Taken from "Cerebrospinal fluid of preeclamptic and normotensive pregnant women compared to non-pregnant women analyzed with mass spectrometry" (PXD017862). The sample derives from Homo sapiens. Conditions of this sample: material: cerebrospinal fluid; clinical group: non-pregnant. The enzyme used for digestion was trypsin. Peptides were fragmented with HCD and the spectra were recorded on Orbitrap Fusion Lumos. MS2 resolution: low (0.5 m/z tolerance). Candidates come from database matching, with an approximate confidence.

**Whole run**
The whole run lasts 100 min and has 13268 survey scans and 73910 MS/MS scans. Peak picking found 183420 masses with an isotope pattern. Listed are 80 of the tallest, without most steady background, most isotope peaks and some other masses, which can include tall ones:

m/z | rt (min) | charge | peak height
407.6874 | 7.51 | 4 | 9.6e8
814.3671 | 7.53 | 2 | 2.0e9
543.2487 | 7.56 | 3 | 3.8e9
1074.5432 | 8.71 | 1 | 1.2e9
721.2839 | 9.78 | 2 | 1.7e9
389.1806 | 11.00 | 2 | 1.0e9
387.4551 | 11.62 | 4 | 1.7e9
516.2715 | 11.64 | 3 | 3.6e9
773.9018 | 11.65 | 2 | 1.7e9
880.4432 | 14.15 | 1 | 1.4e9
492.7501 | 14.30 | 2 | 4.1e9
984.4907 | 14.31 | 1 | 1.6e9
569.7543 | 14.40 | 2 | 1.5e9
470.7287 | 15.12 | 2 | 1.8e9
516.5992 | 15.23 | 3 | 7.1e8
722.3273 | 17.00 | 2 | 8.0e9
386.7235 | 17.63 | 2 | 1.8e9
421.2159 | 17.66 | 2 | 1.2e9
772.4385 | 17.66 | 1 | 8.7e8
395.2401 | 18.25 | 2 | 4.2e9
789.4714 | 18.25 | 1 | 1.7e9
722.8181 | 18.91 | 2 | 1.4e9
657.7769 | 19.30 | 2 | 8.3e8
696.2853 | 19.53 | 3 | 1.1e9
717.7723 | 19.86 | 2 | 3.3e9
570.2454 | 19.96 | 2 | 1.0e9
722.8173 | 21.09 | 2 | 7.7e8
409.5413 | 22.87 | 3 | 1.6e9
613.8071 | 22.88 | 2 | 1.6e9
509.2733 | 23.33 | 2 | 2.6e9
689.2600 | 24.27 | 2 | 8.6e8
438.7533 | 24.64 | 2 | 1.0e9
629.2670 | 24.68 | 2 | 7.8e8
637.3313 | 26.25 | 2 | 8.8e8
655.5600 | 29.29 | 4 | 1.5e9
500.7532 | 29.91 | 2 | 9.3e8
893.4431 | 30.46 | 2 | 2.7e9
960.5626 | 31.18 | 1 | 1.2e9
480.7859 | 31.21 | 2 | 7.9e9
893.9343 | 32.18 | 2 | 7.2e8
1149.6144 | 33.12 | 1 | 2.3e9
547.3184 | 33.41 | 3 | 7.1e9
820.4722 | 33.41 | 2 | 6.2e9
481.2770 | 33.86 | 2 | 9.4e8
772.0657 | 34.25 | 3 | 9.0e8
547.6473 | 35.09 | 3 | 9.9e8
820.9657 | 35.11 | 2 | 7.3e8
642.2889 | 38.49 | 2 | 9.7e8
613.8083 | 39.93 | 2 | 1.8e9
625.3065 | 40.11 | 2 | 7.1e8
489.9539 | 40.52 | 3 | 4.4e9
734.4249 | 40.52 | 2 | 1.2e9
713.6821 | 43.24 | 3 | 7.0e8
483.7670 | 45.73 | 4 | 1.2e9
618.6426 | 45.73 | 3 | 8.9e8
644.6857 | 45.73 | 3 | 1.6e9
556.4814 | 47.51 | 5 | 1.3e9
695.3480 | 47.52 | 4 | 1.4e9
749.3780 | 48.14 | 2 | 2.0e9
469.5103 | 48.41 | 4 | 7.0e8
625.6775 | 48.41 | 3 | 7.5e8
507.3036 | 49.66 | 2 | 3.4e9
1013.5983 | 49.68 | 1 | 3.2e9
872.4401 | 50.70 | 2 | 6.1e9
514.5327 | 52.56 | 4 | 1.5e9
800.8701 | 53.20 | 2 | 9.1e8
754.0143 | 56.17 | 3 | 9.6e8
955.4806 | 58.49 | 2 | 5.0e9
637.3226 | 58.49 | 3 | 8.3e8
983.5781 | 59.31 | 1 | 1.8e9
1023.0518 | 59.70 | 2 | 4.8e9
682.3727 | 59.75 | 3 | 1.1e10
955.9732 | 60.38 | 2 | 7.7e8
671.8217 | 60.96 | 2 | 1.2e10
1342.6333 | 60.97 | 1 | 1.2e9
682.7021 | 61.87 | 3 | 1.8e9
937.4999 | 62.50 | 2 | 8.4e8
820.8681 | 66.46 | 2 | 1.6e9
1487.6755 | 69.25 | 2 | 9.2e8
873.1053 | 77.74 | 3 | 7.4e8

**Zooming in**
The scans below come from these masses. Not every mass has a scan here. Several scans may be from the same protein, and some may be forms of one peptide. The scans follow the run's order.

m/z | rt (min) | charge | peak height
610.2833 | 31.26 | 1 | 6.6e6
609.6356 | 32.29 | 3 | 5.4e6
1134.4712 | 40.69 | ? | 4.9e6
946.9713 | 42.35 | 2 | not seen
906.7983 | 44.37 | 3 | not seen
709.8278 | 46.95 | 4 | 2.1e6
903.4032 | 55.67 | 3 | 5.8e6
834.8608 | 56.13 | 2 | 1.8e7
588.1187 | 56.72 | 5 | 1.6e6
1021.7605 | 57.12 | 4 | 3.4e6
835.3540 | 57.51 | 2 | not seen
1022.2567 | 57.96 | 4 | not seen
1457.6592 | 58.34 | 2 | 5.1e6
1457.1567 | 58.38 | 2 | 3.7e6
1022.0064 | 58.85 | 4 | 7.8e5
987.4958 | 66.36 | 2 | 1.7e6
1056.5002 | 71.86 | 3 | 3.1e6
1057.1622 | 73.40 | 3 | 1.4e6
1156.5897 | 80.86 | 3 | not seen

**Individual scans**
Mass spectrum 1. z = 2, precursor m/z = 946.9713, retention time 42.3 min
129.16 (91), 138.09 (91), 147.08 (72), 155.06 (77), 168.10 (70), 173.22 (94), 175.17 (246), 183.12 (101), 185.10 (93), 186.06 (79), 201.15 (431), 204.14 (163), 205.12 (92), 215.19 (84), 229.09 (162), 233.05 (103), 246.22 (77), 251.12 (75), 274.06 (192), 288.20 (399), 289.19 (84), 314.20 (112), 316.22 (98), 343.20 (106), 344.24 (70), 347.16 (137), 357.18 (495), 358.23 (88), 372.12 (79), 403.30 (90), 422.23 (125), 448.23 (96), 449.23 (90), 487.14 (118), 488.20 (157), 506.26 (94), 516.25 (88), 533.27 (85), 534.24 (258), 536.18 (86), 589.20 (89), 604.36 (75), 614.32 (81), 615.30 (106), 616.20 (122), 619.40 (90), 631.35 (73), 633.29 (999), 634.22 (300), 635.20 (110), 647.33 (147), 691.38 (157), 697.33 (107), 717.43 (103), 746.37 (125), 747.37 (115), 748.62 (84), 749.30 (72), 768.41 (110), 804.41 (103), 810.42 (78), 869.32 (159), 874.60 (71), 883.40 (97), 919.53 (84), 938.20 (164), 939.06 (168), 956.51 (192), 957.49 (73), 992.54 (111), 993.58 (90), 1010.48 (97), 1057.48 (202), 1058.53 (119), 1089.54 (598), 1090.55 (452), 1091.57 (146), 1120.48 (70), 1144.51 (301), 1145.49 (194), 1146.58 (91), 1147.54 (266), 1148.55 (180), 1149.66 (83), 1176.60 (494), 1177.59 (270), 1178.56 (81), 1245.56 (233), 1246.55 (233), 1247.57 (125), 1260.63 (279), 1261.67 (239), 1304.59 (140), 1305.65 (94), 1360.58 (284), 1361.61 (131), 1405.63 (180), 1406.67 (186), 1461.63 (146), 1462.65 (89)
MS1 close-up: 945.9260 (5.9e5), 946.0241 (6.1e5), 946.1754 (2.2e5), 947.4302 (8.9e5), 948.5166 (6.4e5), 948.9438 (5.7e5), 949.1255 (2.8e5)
Candidate peptides:
#1 GPLEHLYSLHIPNC(+57.02)DK | 0.99
Source protein: Insulin-like growth factor-binding protein 2 (IGFBP2, P18065)
Fragment ions:
* 633.29 = y5
* 634.22 = y5 M+1
* 1260.63 = b11
* 1147.54 = b10
* 534.24 = b5
* 1261.67 = b11 M+1
* 1246.55 = y10
* 1148.55 = b10 M+1
* 938.20 = parent-H2O^2+
* 647.33 = b6
* 422.23 = y3
* 1247.57 = y10 M+1
* 746.37 = y6
* 616.20 = y5-NH3
* 992.54 = b9-H2O
* 1010.48 = b9
* 883.40 = y7
* 506.26 = a5
* 129.16 = y1-H2O
* 619.40 = a6
* 516.25 = b5-H2O
* 536.18 = y4
* 810.42 = b7
* 155.06 = b2
* 251.12 = b3-NH3
* 749.30 = y12^2+
* 147.08 = y1

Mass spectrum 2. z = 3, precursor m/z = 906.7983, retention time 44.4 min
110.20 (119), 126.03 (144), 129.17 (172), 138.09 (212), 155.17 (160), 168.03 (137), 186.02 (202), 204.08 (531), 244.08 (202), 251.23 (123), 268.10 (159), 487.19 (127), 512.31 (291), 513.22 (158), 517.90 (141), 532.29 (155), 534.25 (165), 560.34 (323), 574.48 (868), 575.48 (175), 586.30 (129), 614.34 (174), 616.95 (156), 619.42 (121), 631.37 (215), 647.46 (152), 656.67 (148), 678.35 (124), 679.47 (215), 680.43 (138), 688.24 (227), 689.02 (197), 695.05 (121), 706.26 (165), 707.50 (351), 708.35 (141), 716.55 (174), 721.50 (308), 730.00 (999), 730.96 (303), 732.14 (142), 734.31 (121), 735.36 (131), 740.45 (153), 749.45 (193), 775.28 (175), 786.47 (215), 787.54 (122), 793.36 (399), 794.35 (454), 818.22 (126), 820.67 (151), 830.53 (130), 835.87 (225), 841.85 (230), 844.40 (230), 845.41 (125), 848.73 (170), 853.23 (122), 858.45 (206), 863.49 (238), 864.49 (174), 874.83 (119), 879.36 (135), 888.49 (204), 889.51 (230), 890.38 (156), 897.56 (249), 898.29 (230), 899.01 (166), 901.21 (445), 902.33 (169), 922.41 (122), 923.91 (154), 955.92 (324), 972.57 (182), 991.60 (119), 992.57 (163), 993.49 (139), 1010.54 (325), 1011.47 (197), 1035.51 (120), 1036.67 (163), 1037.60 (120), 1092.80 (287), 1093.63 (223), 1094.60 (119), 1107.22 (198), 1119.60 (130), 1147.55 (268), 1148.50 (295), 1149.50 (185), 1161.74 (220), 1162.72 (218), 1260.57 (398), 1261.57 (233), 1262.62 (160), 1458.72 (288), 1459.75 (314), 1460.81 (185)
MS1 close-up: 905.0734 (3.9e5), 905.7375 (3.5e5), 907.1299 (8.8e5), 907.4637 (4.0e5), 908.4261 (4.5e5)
Relative to scan 1, this peptide measures about 825.45 Da heavier. Recurring here: scan 1's b2, b5, b6, b9, b10 and b11. Moved by the same mass, divided by the ion's charge: that scan's y1 to 972.57 (y8 here), y5 to 1458.72 (y12 here), y12^2+ to 1161.74 (y19^2+ here).
Candidate peptides:
#1 GPLEHLYSLHIPNC(+57.02)DKHGLYNLK | 0.98
Source protein: Insulin-like growth factor-binding protein 2 (IGFBP2, P18065)
Fragment ions:
* 730.00 = y12^2+
* 574.48 = b10^2+
* 901.21 = parent-H2O^3+
* 1260.57 = b11
* 707.50 = y6
* 1010.54 = b9
* 1459.75 = y12 M+1
* 1458.72 = y12
* 1147.55 = b10
* 897.56 = b8
* 1261.57 = b11 M+1
* 844.40 = y7
* 1161.74 = y19^2+
* 786.47 = y13^2+
* 679.47 = b12^2+
* 1011.47 = b9 M+1
* 972.57 = y8
* 129.17 = y1-H2O
* 534.25 = b5
* 1036.67 = y17^2+
* 992.57 = b9-H2O
* 155.17 = b2
* 268.10 = b3
* 647.46 = b6
* 708.35 = y6 M+1
* 879.36 = b8-H2O
* 487.19 = y12^3+ or y8^2+
* 845.41 = y7 M+1
* 110.20 = immonium H

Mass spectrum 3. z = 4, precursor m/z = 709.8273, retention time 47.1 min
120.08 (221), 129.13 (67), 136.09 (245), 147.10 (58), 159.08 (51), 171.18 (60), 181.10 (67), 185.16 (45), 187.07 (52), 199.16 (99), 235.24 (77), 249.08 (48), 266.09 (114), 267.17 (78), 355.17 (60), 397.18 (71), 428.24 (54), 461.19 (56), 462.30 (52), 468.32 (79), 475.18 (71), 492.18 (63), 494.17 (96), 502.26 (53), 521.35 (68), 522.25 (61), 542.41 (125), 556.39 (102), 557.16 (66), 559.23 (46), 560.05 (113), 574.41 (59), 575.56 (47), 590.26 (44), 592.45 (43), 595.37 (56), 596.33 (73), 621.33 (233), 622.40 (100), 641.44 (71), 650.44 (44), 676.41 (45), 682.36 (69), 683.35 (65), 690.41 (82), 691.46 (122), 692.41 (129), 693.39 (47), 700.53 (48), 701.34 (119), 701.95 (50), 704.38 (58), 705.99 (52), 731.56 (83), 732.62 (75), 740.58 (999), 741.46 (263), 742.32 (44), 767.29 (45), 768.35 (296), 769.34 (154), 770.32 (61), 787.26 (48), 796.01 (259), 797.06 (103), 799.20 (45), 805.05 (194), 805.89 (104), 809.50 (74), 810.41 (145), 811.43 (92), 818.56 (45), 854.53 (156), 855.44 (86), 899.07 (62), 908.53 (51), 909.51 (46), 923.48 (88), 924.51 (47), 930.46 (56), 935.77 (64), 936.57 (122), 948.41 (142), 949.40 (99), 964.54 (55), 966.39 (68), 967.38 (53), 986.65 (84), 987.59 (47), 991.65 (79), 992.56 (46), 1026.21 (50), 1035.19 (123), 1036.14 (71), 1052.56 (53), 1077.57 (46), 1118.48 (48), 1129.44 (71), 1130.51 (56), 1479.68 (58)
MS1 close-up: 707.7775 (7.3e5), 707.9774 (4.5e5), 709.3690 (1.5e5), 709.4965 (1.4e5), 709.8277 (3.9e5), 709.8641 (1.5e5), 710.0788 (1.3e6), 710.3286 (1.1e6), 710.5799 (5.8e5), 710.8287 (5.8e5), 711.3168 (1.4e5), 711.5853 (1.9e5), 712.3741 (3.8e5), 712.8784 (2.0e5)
Candidate peptides:
#1 HQ(+0.98)PQEFPTYVEPTNDEIC(+57.02)EAFRK | 0.50
#2 HQPQ(+0.98)EFPTYVEPTNDEIC(+57.02)EAFRK | 0.45
Source protein: Vitamin D-binding protein (GC, P02774)
Fragment ions, taking the likeliest candidate:
* 740.58 = y12^2+
* 768.35 = b6
* 796.01 = y13-H2O^2+
* 136.09 = immonium Y
* 621.33 = b5
* 120.08 = immonium F
* 805.05 = y13^2+
* 854.53 = y14^2+
* 769.34 = b6 M+1
* 810.41 = y6
* 948.41 = b8-H2O or b16-H2O^2+
* 1035.19 = y17^2+
* 622.40 = b5 M+1
* 494.17 = y12^3+
* 811.43 = y6 M+1
* 923.48 = y7
* 986.65 = y16^2+
* 731.56 = y12-H2O^2+
* 690.41 = y17^3+
* 1129.44 = b9
* 521.35 = y4
* 966.39 = b8
* 129.13 = y1-H2O
* 492.18 = b4
* 147.10 = y1
* 1479.68 = y12
* 1130.51 = b9 M+1
* 967.38 = b8 M+1
* 1052.56 = y8
* 249.08 = b2-H2O
* 924.51 = y7 M+1
* 650.44 = y5

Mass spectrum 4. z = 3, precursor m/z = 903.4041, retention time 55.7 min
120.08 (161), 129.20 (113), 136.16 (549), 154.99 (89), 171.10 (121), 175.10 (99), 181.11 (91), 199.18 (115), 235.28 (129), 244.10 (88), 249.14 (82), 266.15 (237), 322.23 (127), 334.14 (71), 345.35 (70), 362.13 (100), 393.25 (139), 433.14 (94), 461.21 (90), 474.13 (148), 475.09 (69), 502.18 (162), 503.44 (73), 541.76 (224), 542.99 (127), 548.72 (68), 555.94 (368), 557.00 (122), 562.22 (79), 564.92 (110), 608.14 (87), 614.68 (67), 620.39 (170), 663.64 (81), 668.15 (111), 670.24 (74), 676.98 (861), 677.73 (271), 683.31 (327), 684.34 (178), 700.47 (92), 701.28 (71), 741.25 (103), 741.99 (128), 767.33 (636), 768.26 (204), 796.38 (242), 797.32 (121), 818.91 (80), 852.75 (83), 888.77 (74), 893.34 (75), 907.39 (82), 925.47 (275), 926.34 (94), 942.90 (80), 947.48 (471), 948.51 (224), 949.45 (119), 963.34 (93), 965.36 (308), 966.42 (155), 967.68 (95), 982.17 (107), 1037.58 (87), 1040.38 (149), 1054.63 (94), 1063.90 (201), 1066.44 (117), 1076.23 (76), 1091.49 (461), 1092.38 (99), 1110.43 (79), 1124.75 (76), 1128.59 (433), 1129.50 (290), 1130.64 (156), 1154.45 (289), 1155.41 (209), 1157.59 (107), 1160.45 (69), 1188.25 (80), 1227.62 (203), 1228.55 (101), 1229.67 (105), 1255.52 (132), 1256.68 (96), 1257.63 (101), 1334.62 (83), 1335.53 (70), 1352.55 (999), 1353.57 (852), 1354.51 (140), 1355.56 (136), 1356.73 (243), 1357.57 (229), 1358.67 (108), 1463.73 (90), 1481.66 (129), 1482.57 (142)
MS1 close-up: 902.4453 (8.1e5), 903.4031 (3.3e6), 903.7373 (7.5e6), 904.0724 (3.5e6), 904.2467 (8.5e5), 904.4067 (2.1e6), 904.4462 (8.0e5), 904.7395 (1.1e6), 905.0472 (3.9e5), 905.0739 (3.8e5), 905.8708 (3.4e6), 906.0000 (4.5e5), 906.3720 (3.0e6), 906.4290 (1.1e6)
Candidate peptides: unidentified

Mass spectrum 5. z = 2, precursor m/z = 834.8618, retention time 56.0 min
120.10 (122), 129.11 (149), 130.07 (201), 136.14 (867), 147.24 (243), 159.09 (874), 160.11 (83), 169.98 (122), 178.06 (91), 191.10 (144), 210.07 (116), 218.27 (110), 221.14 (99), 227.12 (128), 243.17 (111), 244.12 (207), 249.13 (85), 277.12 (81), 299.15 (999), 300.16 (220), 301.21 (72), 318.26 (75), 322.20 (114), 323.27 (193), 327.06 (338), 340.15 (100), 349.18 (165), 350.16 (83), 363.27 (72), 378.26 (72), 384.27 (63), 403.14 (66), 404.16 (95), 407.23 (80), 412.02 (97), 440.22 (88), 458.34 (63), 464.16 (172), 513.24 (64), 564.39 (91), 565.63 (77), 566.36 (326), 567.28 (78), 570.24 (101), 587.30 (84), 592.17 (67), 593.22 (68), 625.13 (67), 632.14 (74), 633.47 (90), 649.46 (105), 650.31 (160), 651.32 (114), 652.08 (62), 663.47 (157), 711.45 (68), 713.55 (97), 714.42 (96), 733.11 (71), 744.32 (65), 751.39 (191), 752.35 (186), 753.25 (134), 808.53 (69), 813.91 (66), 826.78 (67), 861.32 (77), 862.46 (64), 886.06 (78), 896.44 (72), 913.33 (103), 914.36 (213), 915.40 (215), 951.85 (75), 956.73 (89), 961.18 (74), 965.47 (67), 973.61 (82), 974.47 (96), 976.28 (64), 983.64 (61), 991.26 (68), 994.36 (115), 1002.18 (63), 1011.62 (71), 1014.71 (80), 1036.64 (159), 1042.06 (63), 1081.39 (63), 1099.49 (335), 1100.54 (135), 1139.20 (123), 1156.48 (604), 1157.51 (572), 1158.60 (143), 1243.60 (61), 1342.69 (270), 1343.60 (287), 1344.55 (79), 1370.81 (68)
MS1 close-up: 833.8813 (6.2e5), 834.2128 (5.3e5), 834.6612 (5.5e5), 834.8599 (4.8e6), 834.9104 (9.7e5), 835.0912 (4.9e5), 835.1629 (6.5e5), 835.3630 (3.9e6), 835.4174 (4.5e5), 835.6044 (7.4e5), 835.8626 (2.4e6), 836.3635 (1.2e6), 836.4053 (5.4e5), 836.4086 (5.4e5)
Candidate peptides:
#1 YYWGGQYTWDMAK | 0.99
Source protein: Fibrinogen beta chain (FGB, P02675)
Fragment ions:
* 299.15 = a2
* 159.09 = immonium W
* 1156.48 = y10
* 327.06 = b2
* 1099.49 = y9
* 1342.69 = y11
* 147.24 = y1
* 914.36 = y7
* 130.07 = y1-NH3
* 751.39 = y6
* 464.16 = y4
* 349.18 = y3
* 650.31 = y5
* 129.11 = y1-H2O
* 1100.54 = y9 M+1
* 218.27 = y2
* 570.24 = b4
* 896.44 = y7-H2O
* 744.32 = y12-H2O^2+
* 513.24 = b3
* 1081.39 = y9-H2O

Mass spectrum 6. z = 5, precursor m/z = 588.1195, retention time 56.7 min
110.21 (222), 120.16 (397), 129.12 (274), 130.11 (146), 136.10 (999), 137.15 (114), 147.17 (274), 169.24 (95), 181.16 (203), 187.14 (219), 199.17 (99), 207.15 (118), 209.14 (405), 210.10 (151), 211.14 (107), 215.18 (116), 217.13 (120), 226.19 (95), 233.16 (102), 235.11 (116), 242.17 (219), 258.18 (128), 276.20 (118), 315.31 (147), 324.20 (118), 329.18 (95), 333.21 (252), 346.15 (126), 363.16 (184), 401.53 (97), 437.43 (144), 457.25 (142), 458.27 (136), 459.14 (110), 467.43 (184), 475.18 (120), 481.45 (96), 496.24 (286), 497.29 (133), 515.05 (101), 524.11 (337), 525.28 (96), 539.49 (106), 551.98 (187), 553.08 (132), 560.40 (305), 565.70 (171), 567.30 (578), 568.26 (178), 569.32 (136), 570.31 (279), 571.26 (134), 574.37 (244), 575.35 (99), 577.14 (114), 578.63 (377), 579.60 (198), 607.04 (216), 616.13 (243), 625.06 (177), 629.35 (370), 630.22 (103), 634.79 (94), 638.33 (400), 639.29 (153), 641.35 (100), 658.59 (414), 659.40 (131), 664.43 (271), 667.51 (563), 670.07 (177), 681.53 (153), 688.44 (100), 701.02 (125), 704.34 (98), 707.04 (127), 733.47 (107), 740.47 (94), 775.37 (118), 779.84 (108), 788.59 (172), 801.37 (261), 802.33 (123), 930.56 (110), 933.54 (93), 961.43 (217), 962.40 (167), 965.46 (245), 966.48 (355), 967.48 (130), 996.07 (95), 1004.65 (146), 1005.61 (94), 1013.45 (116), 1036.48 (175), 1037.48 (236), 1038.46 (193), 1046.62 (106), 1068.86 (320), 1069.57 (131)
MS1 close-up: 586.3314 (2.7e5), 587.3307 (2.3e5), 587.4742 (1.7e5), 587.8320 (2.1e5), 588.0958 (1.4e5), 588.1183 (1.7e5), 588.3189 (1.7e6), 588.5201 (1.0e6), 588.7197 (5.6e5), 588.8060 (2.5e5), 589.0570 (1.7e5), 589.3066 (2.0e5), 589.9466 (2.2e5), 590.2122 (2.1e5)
Candidate peptides:
#1 LQLKHLSLLTTLSNRVCSQYAAYGEK | 0.99
Source protein: Vitamin D-binding protein (GC, P02774)
Fragment ions:
* 136.10 = immonium Y
* 567.30 = y5
* 638.33 = y6
* 524.11 = b9^2+
* 1068.86 = b19^2+
* 560.40 = y10^2+
* 496.24 = y4
* 147.17 = y1
* 129.12 = y1-H2O
* 801.37 = y7
* 333.21 = y3
* 110.21 = immonium H
* 242.17 = b2
* 467.43 = b8^2+
* 568.26 = y5 M+1
* 788.59 = y14^2+
* 639.29 = y6 M+1
* 681.53 = b12^2+
* 1004.65 = b18^2+
* 258.18 = y2-H2O
* 802.33 = y7 M+1
* 276.20 = y2
* 733.47 = b6
* 1046.62 = b9
* 933.54 = b8

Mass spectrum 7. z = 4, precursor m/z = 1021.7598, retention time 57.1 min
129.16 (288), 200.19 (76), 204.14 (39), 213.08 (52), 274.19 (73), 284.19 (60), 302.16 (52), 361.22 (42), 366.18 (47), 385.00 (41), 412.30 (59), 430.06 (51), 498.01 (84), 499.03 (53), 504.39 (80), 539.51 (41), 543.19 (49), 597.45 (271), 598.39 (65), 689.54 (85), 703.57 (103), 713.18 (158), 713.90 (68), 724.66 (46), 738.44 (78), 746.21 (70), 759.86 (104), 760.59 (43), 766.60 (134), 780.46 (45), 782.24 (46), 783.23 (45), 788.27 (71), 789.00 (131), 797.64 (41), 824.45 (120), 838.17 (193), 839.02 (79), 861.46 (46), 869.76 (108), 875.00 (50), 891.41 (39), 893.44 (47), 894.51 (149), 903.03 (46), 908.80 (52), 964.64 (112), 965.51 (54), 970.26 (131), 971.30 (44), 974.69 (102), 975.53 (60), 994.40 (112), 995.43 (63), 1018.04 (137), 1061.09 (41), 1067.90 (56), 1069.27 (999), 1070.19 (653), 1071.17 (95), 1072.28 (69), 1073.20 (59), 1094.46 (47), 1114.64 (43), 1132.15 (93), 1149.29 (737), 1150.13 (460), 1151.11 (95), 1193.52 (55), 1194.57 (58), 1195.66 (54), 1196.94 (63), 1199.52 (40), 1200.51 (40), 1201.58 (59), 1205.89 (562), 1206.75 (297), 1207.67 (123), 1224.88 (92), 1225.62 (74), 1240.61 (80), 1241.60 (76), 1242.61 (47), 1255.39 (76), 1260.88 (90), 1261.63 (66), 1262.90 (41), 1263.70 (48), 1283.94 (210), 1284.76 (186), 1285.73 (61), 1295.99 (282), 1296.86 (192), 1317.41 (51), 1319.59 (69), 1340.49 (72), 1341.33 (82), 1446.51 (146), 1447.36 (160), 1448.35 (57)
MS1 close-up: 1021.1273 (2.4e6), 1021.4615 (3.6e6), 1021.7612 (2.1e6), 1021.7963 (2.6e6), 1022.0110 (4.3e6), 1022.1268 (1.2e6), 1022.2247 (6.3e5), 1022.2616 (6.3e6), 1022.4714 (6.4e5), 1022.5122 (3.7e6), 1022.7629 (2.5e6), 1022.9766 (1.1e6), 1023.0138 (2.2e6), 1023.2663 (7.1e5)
Candidate peptides:
#1 KAPDAGGC(+57.02)LHADPDLGVLC(+57.02)PTGC(+57.02)QLQEALLQQERPIR | 0.99
Source protein: Fibrinogen beta chain (FGB, P02675)
Fragment ions:
* 1069.27 = y18^2+
* 1149.29 = y19^2+
* 1205.89 = y20^2+
* 1295.99 = y35^3+
* 597.45 = b12^2+ or b7
* 1283.94 = y22^2+
* 838.17 = b17^2+
* 713.18 = y18^3+
* 894.51 = b18^2+
* 1446.51 = y25^2+
* 766.60 = y19^3+
* 970.26 = y16^2+
* 964.64 = y25^3+
* 759.86 = b15^2+
* 703.57 = b14^2+
* 974.69 = b19^2+
* 504.39 = b10^2+
* 200.19 = b2
* 1255.39 = y21^2+
* 1340.49 = y23^2+
* 412.30 = b4
* 1193.52 = b12
* 780.46 = y6-H2O

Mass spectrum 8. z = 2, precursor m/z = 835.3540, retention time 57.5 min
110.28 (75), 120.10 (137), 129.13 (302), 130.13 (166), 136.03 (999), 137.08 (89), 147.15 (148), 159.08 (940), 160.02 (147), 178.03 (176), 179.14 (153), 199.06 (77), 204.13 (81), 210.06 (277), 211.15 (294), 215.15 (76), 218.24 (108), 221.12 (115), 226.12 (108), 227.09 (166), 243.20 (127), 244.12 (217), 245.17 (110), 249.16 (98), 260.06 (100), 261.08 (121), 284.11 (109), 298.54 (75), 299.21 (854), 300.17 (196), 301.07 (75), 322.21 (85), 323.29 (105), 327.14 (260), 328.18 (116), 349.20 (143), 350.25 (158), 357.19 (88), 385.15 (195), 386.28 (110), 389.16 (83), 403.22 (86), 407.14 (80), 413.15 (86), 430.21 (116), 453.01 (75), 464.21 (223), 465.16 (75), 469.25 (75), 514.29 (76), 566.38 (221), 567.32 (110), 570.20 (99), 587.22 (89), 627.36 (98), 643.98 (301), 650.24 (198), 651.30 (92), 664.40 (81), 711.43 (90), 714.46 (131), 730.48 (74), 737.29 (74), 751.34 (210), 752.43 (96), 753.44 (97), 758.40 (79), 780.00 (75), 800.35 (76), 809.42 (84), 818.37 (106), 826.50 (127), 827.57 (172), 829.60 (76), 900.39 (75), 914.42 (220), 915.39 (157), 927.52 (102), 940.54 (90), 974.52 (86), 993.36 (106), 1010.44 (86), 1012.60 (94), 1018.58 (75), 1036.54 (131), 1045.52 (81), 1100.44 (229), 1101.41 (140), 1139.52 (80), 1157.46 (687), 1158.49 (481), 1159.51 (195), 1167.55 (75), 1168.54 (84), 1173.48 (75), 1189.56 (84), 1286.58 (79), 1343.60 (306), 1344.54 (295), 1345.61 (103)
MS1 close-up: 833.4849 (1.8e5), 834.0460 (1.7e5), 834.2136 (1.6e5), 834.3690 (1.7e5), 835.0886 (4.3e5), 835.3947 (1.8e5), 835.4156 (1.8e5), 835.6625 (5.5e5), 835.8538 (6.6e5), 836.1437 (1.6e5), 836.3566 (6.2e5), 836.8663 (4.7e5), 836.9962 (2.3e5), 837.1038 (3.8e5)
Compared with scan 5, this peptide measures about 0.98 Da heavier. Recurring here: scan 5's b4, y1, y2, y3, y4, y5, y6 and y7.
Candidate peptides:
#1 YYWGGQ(+0.98)YTWDMAK | 0.90
Source protein: Fibrinogen beta chain (FGB, P02675)
Fragment ions:
* 159.08 = immonium W
* 299.21 = a2
* 1157.46 = y10
* 1158.49 = y10 M+1
* 1343.60 = y11
* 129.13 = y1-H2O
* 1344.54 = y11 M+1
* 327.14 = b2
* 1100.44 = y9
* 464.21 = y4
* 914.42 = y7
* 751.34 = y6
* 650.24 = y5
* 915.39 = y7 M+1
* 147.15 = y1
* 349.20 = y3
* 1101.41 = y9 M+1
* 826.50 = parent-H2O^2+
* 218.24 = y2
* 570.20 = b4
* 627.36 = b5
* 752.43 = y6 M+1
* 651.30 = y5 M+1
* 1139.52 = y10-H2O
* 465.16 = y4 M+1

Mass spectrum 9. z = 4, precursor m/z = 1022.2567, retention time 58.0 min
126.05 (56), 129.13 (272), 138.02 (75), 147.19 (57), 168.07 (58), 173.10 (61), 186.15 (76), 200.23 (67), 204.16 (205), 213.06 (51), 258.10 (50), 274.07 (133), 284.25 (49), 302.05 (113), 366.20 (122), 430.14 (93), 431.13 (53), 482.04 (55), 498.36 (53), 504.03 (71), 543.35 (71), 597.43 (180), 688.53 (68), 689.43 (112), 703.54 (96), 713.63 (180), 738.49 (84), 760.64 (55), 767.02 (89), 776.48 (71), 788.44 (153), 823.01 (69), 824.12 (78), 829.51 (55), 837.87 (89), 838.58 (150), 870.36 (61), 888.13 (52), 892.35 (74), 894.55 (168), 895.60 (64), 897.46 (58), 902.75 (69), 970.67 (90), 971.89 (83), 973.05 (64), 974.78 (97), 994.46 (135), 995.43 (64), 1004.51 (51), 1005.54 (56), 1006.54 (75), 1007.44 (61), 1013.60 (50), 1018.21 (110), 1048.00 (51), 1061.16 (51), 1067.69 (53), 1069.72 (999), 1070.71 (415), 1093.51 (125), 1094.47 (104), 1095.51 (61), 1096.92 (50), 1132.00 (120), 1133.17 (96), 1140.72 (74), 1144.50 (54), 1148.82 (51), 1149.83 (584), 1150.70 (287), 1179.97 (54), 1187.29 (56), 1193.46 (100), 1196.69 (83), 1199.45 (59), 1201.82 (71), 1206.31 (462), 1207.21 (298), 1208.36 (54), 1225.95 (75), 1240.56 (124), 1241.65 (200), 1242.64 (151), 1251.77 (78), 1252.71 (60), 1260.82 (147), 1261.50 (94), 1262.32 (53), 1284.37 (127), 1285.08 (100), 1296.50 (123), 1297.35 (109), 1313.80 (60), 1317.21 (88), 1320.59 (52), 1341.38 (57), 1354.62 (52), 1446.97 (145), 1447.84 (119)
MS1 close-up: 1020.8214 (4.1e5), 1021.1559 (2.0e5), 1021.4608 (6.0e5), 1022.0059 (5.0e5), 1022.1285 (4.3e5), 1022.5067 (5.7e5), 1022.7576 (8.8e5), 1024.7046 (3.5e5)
Candidate peptides:
#1 KAPDAGGC(+57.02)LHADPDLGVLC(+57.02)PTGC(+57.02)QLQEALLQQ(+0.98)ERPIR with an M+1 precursor | 0.45
#2 KAPDAGGC(+57.02)LHADPDLGVLC(+57.02)PTGC(+57.02)QLQEALLQ(+0.98)QERPIR with an M+1 precursor | 0.45
Source protein: Fibrinogen beta chain (FGB, P02675)
Fragment ions, taking the likeliest candidate:
* 1069.72 = y18^2+
* 1149.83 = y19^2+
* 1206.31 = y20^2+
* 597.43 = b7 or b12^2+
* 713.63 = y18^3+
* 894.55 = b18^2+
* 788.44 = b16^2+ or b23^3+
* 1446.97 = y25^2+
* 1284.37 = y22^2+
* 1093.51 = b22-NH3^2+ or b22-H2O^2+
* 1193.46 = b12
* 974.78 = b19^2+
* 703.54 = b14^2+
* 970.67 = y16^2+
* 767.02 = y19^3+
* 837.87 = b17^2+ or y21^3+
* 200.23 = b2
* 870.36 = b9

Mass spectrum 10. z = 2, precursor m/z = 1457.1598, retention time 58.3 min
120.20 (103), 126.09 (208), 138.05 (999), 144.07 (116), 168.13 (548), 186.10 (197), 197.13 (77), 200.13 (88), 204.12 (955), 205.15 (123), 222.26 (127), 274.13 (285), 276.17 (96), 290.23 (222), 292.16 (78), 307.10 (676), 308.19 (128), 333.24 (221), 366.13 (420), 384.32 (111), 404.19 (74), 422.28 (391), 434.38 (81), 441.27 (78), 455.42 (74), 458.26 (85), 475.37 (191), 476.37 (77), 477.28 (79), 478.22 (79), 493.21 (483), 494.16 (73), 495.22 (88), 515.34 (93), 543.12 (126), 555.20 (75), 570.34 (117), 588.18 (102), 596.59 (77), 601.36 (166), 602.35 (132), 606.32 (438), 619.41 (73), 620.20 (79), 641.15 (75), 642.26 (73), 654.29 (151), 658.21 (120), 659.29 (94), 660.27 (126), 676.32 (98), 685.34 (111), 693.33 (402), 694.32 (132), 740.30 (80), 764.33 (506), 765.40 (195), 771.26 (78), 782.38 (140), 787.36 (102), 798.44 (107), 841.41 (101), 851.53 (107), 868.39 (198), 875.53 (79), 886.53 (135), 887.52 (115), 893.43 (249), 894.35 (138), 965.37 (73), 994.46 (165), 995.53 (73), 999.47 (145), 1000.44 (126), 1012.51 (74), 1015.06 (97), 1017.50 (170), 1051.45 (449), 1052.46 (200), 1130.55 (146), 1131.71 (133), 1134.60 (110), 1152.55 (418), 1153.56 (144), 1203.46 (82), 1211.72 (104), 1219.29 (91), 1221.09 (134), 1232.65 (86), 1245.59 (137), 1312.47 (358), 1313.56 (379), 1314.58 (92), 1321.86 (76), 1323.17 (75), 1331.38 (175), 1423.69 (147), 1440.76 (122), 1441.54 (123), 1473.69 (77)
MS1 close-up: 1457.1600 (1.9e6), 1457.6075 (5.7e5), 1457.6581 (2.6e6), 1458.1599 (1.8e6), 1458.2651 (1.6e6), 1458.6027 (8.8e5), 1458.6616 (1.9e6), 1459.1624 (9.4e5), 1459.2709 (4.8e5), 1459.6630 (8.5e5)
Candidate peptides:
#1 AAFGQGSGPIMLDEVQC(+57.02)TGTEASLADC(+57.02)K | 0.99
Source protein: Galectin-3-binding protein (LGALS3BP, Q08380)
Fragment ions:
* 307.10 = y2
* 764.33 = y7
* 493.21 = y4
* 1051.45 = y10
* 606.32 = y5
* 1152.55 = y11
* 693.33 = y6
* 422.28 = y3
* 1312.47 = y12
* 893.43 = y8
* 290.23 = b3
* 1052.46 = y10 M+1
* 868.39 = b10-H2O
* 765.40 = y7 M+1
* 475.37 = b5
* 1017.50 = b11
* 601.36 = b7-H2O
* 994.46 = y9
* 1130.55 = b12
* 999.47 = b11-H2O
* 1153.56 = y11 M+1
* 894.35 = y8 M+1
* 1245.59 = b13
* 886.53 = b10
* 694.32 = y6 M+1
* 1440.76 = y13
* 658.21 = b8-H2O
* 120.20 = immonium F
* 676.32 = b8
* 458.26 = b5-NH3
* 875.53 = y8-H2O
* 1473.69 = b15
* 476.37 = b5 M+1
* 404.19 = y3-H2O
* 494.16 = y4 M+1
* 619.41 = b7
* 995.53 = y9 M+1

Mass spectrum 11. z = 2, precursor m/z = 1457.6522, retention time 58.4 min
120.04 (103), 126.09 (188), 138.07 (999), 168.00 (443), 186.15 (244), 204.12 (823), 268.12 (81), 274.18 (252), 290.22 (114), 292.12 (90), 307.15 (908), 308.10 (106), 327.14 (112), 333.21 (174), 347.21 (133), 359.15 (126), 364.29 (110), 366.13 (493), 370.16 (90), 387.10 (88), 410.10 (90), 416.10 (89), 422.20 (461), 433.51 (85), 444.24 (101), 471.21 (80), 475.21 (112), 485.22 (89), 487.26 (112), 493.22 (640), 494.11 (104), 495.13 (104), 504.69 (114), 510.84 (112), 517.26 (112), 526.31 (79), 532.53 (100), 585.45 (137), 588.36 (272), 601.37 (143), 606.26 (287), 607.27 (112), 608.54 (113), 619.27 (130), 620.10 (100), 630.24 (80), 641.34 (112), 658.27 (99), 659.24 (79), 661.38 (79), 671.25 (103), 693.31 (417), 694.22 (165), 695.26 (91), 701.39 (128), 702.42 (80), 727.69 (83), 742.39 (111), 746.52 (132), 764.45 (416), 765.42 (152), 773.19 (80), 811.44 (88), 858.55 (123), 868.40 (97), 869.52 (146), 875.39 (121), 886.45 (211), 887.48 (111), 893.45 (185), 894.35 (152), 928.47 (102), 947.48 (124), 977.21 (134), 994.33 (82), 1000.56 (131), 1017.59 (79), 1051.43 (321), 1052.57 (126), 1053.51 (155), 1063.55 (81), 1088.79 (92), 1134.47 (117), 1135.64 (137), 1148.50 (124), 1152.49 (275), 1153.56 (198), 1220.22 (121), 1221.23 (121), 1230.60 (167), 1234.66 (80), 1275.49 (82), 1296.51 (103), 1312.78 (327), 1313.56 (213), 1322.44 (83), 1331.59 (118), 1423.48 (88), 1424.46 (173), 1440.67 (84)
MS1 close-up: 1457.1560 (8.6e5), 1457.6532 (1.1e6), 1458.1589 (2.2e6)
Candidate peptides:
#1 AAFGQGSGPIMLDEVQC(+57.02)TGTEASLADC(+57.02)K with an M+1 precursor | 0.50
#2 AAFGQGSGPIMLDEVQ(+0.98)C(+57.02)TGTEASLADC(+57.02)K | 0.30
#3 something else | 0.20
Source protein: Galectin-3-binding protein (LGALS3BP, Q08380), if the peptide is right
Fragment ions, taking the likeliest candidate:
* 307.15 = y2
* 493.22 = y4
* 422.20 = y3
* 693.31 = y6
* 764.45 = y7
* 1312.78 = y25^2+
* 1051.43 = y10
* 606.26 = y5
* 1152.49 = y11
* 886.45 = b10
* 1153.56 = y11 M+1
* 893.45 = y8
* 694.22 = y6 M+1
* 765.42 = y7 M+1
* 869.52 = b10-NH3
* 601.37 = b7-H2O
* 347.21 = b4
* 1000.56 = b11-NH3
* 619.27 = b7
* 1052.57 = y10 M+1
* 858.55 = a10
* 875.39 = y8-H2O
* 1220.22 = y23^2+
* 1134.47 = y11-H2O
* 290.22 = b3
* 475.21 = b5
* 607.27 = y5 M+1
* 887.48 = b10 M+1
* 494.11 = y4 M+1
* 120.04 = immonium F
* 658.27 = b8-H2O
* 868.40 = b10-H2O
* 1440.67 = y13
* 994.33 = y9
* 773.19 = b9
* 1017.59 = b11

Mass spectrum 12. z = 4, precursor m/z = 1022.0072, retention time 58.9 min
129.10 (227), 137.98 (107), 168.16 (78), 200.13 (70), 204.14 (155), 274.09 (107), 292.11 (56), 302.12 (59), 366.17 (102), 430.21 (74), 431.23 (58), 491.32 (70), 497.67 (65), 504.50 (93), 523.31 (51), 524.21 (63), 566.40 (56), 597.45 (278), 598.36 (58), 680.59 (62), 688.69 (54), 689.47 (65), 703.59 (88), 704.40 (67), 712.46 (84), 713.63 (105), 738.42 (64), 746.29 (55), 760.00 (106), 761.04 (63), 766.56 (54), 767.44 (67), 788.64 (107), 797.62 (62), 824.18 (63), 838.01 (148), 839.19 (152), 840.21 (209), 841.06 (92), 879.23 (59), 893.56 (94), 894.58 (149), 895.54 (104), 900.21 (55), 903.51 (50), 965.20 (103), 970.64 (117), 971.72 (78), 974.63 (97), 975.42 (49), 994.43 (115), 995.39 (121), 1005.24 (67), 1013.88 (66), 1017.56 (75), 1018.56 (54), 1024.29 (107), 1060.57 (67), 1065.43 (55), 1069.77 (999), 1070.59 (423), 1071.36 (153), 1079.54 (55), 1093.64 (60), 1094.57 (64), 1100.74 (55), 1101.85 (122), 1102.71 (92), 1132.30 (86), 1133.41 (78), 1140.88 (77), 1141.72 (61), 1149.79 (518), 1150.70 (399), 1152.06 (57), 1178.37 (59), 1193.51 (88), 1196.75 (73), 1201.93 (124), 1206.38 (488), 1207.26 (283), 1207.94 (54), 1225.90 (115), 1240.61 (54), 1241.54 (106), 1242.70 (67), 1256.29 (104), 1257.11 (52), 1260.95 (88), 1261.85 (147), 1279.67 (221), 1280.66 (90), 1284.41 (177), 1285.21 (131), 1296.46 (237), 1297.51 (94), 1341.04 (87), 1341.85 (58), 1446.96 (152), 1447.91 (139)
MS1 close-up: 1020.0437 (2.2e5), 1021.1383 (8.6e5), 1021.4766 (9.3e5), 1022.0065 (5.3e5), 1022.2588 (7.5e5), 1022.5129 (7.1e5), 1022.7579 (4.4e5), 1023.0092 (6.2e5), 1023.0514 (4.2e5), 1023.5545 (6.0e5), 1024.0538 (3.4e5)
Candidate peptides:
#1 KAPDAGGC(+57.02)LHADPDLGVLC(+57.02)PTGC(+57.02)Q(+0.98)LQEALLQQERPIR | 0.10
#2 KAPDAGGC(+57.02)LHADPDLGVLC(+57.02)PTGC(+57.02)QLQEALLQ(+0.98)QERPIR | 0.10
#3 KAPDAGGC(+57.02)LHADPDLGVLC(+57.02)PTGC(+57.02)QLQEALLQQ(+0.98)ERPIR | 0.10
#4 KAPDAGGC(+57.02)LHADPDLGVLC(+57.02)PTGC(+57.02)QLQ(+0.98)EALLQQERPIR | 0.05
#5 something else | 0.65
Source protein: Fibrinogen beta chain (FGB, P02675), if the peptide is right
Fragment ions, taking the likeliest candidate:
* 1069.77 = y18^2+
* 1149.79 = y19^2+
* 1206.38 = y20^2+
* 597.45 = b12^2+ or b7
* 1284.41 = y22^2+
* 1446.96 = y25^2+
* 894.58 = b18^2+
* 838.01 = b17^2+
* 1201.93 = y32^3+
* 1101.85 = b22^2+
* 970.64 = y16^2+
* 788.64 = b16^2+ or b23^3+
* 760.00 = b15^2+
* 713.63 = y18^3+
* 974.63 = b19^2+
* 504.50 = b10^2+
* 1193.51 = b12
* 703.59 = b14^2+
* 1341.04 = y23^2+
* 200.13 = b2
* 797.62 = y13^2+

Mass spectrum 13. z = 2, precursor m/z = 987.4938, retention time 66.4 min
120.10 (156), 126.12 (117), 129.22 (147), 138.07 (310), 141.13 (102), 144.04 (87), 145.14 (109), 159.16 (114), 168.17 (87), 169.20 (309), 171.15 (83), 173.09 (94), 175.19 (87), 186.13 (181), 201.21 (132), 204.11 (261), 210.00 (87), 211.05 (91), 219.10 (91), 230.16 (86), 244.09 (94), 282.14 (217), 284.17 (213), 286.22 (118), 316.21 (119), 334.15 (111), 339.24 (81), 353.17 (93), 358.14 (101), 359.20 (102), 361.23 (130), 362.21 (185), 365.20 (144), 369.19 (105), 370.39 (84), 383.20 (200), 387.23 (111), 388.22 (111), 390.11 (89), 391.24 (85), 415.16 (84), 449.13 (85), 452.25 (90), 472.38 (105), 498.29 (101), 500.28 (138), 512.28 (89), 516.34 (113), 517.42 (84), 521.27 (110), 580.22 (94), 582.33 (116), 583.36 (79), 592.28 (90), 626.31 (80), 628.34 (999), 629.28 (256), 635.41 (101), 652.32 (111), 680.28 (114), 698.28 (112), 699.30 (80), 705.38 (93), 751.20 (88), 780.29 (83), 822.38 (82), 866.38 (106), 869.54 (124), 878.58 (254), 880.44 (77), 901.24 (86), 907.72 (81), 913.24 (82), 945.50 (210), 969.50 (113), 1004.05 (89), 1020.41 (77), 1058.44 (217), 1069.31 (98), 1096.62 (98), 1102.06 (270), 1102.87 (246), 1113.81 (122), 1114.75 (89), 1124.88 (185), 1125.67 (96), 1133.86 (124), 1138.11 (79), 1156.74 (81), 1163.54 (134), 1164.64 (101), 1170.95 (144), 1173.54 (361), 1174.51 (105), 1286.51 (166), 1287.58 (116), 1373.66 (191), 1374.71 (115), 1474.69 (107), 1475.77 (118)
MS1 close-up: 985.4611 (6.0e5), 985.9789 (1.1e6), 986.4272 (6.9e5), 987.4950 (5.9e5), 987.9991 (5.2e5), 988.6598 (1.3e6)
Candidate peptides:
#1 AFPALTSLDLSDN(+0.98)PGLGER | 0.95
Source protein: Monocyte differentiation antigen CD14 (CD14, P08571)
Fragment ions:
* 628.34 = y6
* 1173.54 = y11
* 629.28 = y6 M+1
* 878.58 = y17^2+
* 1058.44 = y10
* 945.50 = y9
* 1373.66 = y13
* 1286.51 = y12
* 120.10 = immonium F
* 500.28 = b5
* 361.23 = y3
* 316.21 = b3
* 1475.77 = y14 M+1
* 1287.58 = y12 M+1
* 1374.71 = y13 M+1
* 387.23 = b4
* 1474.69 = y14
* 1174.51 = y11 M+1
* 369.19 = b4-H2O
* 472.38 = a5
* 359.20 = a4
* 219.10 = b2
* 175.19 = y1

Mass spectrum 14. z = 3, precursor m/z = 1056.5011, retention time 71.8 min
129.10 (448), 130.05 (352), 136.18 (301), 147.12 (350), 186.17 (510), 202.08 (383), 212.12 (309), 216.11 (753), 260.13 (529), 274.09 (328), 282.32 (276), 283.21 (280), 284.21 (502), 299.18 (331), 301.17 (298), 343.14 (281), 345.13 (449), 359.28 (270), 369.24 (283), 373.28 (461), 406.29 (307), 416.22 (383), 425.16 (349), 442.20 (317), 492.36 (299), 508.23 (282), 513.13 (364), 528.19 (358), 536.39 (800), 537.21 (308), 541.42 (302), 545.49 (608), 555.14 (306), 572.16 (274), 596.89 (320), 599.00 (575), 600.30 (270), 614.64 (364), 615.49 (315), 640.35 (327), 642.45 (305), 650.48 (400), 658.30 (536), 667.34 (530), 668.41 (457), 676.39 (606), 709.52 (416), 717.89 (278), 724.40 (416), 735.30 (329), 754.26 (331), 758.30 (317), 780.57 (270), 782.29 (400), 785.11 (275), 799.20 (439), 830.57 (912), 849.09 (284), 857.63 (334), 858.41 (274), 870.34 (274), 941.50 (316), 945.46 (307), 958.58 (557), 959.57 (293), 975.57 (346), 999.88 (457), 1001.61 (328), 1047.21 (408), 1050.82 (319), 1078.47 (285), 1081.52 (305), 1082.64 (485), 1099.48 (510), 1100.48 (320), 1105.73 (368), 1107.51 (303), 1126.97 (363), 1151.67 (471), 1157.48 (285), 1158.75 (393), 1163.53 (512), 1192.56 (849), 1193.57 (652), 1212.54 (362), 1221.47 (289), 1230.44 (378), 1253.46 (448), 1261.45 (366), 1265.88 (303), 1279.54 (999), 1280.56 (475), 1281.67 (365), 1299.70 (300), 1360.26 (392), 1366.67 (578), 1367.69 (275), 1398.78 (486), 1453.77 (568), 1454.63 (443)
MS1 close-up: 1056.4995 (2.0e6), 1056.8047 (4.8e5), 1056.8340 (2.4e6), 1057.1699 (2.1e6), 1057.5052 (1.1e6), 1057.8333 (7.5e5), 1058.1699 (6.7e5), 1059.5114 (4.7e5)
Candidate peptides:
#1 NSVDELNNNVEAVSQTSSSSFQYMYLLK | 0.99
Source protein: Fibrinogen beta chain (FGB, P02675)
Fragment ions:
* 1279.54 = y10
* 830.57 = y6
* 1192.56 = y9
* 536.39 = y4
* 1193.57 = y9 M+1
* 1366.67 = y11
* 1453.77 = y12
* 958.58 = y7
* 658.30 = b6
* 667.34 = y5
* 260.13 = y2
* 1099.48 = b10
* 1280.56 = y10 M+1
* 373.28 = y3
* 129.10 = y1-H2O
* 202.08 = b2
* 416.22 = b4
* 1105.73 = b21^2+ or y8
* 147.12 = y1
* 1100.48 = b10 M+1
* 1050.82 = parent-H2O^3+
* 537.21 = y4 M+1
* 136.18 = immonium Y
* 1299.70 = b12
* 301.17 = b3
* 959.57 = y7 M+1
* 849.09 = b16-H2O^2+
* 283.21 = b3-H2O
* 1367.69 = y11 M+1

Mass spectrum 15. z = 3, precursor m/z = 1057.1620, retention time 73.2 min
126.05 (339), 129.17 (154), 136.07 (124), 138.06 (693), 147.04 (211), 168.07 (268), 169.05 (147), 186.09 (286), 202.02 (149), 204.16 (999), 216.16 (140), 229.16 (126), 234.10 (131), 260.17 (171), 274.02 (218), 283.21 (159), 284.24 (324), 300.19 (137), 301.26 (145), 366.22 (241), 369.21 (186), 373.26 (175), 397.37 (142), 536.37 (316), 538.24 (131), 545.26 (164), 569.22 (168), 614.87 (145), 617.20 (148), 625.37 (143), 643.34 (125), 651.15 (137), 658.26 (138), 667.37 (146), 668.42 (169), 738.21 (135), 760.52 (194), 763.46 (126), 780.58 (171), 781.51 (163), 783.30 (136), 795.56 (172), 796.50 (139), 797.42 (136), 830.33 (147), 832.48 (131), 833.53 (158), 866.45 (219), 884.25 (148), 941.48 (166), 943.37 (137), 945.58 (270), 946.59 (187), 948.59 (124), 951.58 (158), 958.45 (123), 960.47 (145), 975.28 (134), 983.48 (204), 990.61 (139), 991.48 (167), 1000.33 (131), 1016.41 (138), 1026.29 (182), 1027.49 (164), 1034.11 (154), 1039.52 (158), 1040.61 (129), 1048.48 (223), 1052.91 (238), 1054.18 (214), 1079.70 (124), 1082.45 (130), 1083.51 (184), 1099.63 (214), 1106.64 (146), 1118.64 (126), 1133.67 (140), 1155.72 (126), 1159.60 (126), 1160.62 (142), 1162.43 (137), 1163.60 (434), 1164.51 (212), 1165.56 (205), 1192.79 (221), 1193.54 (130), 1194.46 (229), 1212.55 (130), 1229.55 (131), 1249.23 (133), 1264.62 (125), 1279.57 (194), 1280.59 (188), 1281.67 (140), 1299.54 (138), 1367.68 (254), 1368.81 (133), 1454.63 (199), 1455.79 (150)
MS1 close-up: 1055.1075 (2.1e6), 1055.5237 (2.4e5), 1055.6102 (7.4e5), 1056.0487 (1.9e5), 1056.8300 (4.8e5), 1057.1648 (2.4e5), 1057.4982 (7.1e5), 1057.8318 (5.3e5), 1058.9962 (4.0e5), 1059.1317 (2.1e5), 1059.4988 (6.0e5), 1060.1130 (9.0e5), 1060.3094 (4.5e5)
Candidate peptides:
#1 NSVDELNNNVEAVSQTSSSSFQ(+0.98)YMYLLK with an M+1 precursor | 0.85
#2 something else | 0.15
Source protein: Fibrinogen beta chain (FGB, P02675)
Fragment ions:
* 284.24 = b3-NH3
* 536.37 = y4
* 1367.68 = y11
* 1099.63 = b10
* 147.04 = y1
* 1454.63 = y12
* 373.26 = y3
* 260.17 = y2
* 941.48 = y7-H2O
* 545.26 = b5
* 283.21 = b3-H2O
* 1455.79 = y12 M+1
* 202.02 = b2
* 830.33 = y6
* 1106.64 = y8
* 667.37 = y5
* 301.26 = b3
* 658.26 = b6
* 1299.54 = b12
* 1368.81 = y11 M+1
* 1000.33 = b9
* 1082.45 = b10-NH3
* 136.07 = immonium Y

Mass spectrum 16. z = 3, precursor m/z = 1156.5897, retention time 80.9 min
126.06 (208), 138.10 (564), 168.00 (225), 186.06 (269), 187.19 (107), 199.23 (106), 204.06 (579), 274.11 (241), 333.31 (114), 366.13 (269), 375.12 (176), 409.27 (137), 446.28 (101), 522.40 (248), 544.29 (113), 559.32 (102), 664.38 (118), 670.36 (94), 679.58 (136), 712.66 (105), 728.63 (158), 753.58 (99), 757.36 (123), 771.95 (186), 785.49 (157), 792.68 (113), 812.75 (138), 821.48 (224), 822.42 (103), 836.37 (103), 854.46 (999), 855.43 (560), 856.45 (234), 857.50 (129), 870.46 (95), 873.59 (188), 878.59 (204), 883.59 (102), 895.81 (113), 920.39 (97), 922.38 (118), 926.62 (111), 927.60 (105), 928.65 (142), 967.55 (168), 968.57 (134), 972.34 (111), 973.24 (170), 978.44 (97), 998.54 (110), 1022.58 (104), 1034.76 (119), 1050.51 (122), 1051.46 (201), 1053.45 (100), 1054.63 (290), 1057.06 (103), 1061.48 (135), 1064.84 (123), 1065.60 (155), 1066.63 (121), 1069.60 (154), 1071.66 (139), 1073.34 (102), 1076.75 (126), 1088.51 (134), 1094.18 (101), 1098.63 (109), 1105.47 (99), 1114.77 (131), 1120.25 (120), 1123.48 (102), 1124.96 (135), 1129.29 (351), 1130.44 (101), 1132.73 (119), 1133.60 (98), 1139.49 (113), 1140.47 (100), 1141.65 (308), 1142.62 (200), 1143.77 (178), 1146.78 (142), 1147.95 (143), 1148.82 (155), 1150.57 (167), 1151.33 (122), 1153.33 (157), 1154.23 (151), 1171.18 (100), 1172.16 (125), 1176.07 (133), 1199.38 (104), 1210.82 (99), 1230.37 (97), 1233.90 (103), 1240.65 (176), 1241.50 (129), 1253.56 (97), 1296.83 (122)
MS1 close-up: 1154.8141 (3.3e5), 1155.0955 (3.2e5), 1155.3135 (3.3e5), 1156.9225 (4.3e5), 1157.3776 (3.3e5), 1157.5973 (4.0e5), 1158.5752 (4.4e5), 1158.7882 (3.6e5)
Candidate peptides:
#1 NAPTPQEFREGEDAVIVC(+57.02)DVVSSLPPTIIWK | 0.90
Source protein: Neural cell adhesion molecule 1 (NCAM1, P13591)
Fragment ions:
* 854.46 = y7
* 855.43 = y7 M+1
* 1141.65 = y10
* 1054.63 = y9
* 366.13 = b4-H2O
* 186.06 = b2
* 168.00 = b2-H2O
* 821.48 = b15^2+
* 1142.62 = y10 M+1
* 771.95 = b14^2+
* 1240.65 = y11
* 967.55 = y8
* 1114.77 = b20^2+
* 1241.50 = y11 M+1
* 757.36 = y6
* 559.32 = y4
* 446.28 = y3

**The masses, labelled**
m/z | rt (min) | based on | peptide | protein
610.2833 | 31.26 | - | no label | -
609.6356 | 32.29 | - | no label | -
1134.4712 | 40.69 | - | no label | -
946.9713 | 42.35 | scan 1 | GPLEHLYSLHIPNC(+57.02)DK | IGFBP2
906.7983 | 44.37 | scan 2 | GPLEHLYSLHIPNC(+57.02)DKHGLYNLK | IGFBP2
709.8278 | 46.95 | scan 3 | HQ(+0.98)PQEFPTYVEPTNDEIC(+57.02)EAFRK (site uncertain) | GC
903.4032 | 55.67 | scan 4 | no label | -
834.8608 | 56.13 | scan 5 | YYWGGQYTWDMAK | FGB
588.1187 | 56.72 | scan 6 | LQLKHLSLLTTLSNRVCSQYAAYGEK | GC
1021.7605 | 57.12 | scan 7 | KAPDAGGC(+57.02)LHADPDLGVLC(+57.02)PTGC(+57.02)QLQEALLQQERPIR | FGB
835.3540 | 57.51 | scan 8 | YYWGGQ(+0.98)YTWDMAK | FGB
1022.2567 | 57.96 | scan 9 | KAPDAGGC(+57.02)LHADPDLGVLC(+57.02)PTGC(+57.02)QLQEALLQQ(+0.98)ERPIR with an M+1 precursor (uncertain) | FGB
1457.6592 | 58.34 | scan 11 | AAFGQGSGPIMLDEVQC(+57.02)TGTEASLADC(+57.02)K with an M+1 precursor (only a guess) | LGALS3BP, if the peptide is right
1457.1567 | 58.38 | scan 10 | AAFGQGSGPIMLDEVQC(+57.02)TGTEASLADC(+57.02)K | LGALS3BP
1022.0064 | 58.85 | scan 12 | KAPDAGGC(+57.02)LHADPDLGVLC(+57.02)PTGC(+57.02)Q(+0.98)LQEALLQQERPIR (only a guess) | FGB, if the peptide is right
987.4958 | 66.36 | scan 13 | AFPALTSLDLSDN(+0.98)PGLGER | CD14
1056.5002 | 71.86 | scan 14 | NSVDELNNNVEAVSQTSSSSFQYMYLLK | FGB
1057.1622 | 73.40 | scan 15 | NSVDELNNNVEAVSQTSSSSFQ(+0.98)YMYLLK with an M+1 precursor | FGB
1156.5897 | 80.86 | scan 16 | NAPTPQEFREGEDAVIVC(+57.02)DVVSSLPPTIIWK | NCAM1

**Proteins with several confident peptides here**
- Scans 1 and 2: 2 peptides of Insulin-like growth factor-binding protein 2 (IGFBP2, P18065). These scans cover residues 248-270 of its 325 residues.
- Scans 3 and 6: 2 peptides of Vitamin D-binding protein (GC, P02774). These scans cover residues 128-150 and 204-229 of its 474 residues.
- Scans 5, 7, 8, 9, 14 and 15: 3 peptides of Fibrinogen beta chain (FGB, P02675). These scans cover residues 88-152 and 446-458 of its 491 residues. Scan 12 may belong here too.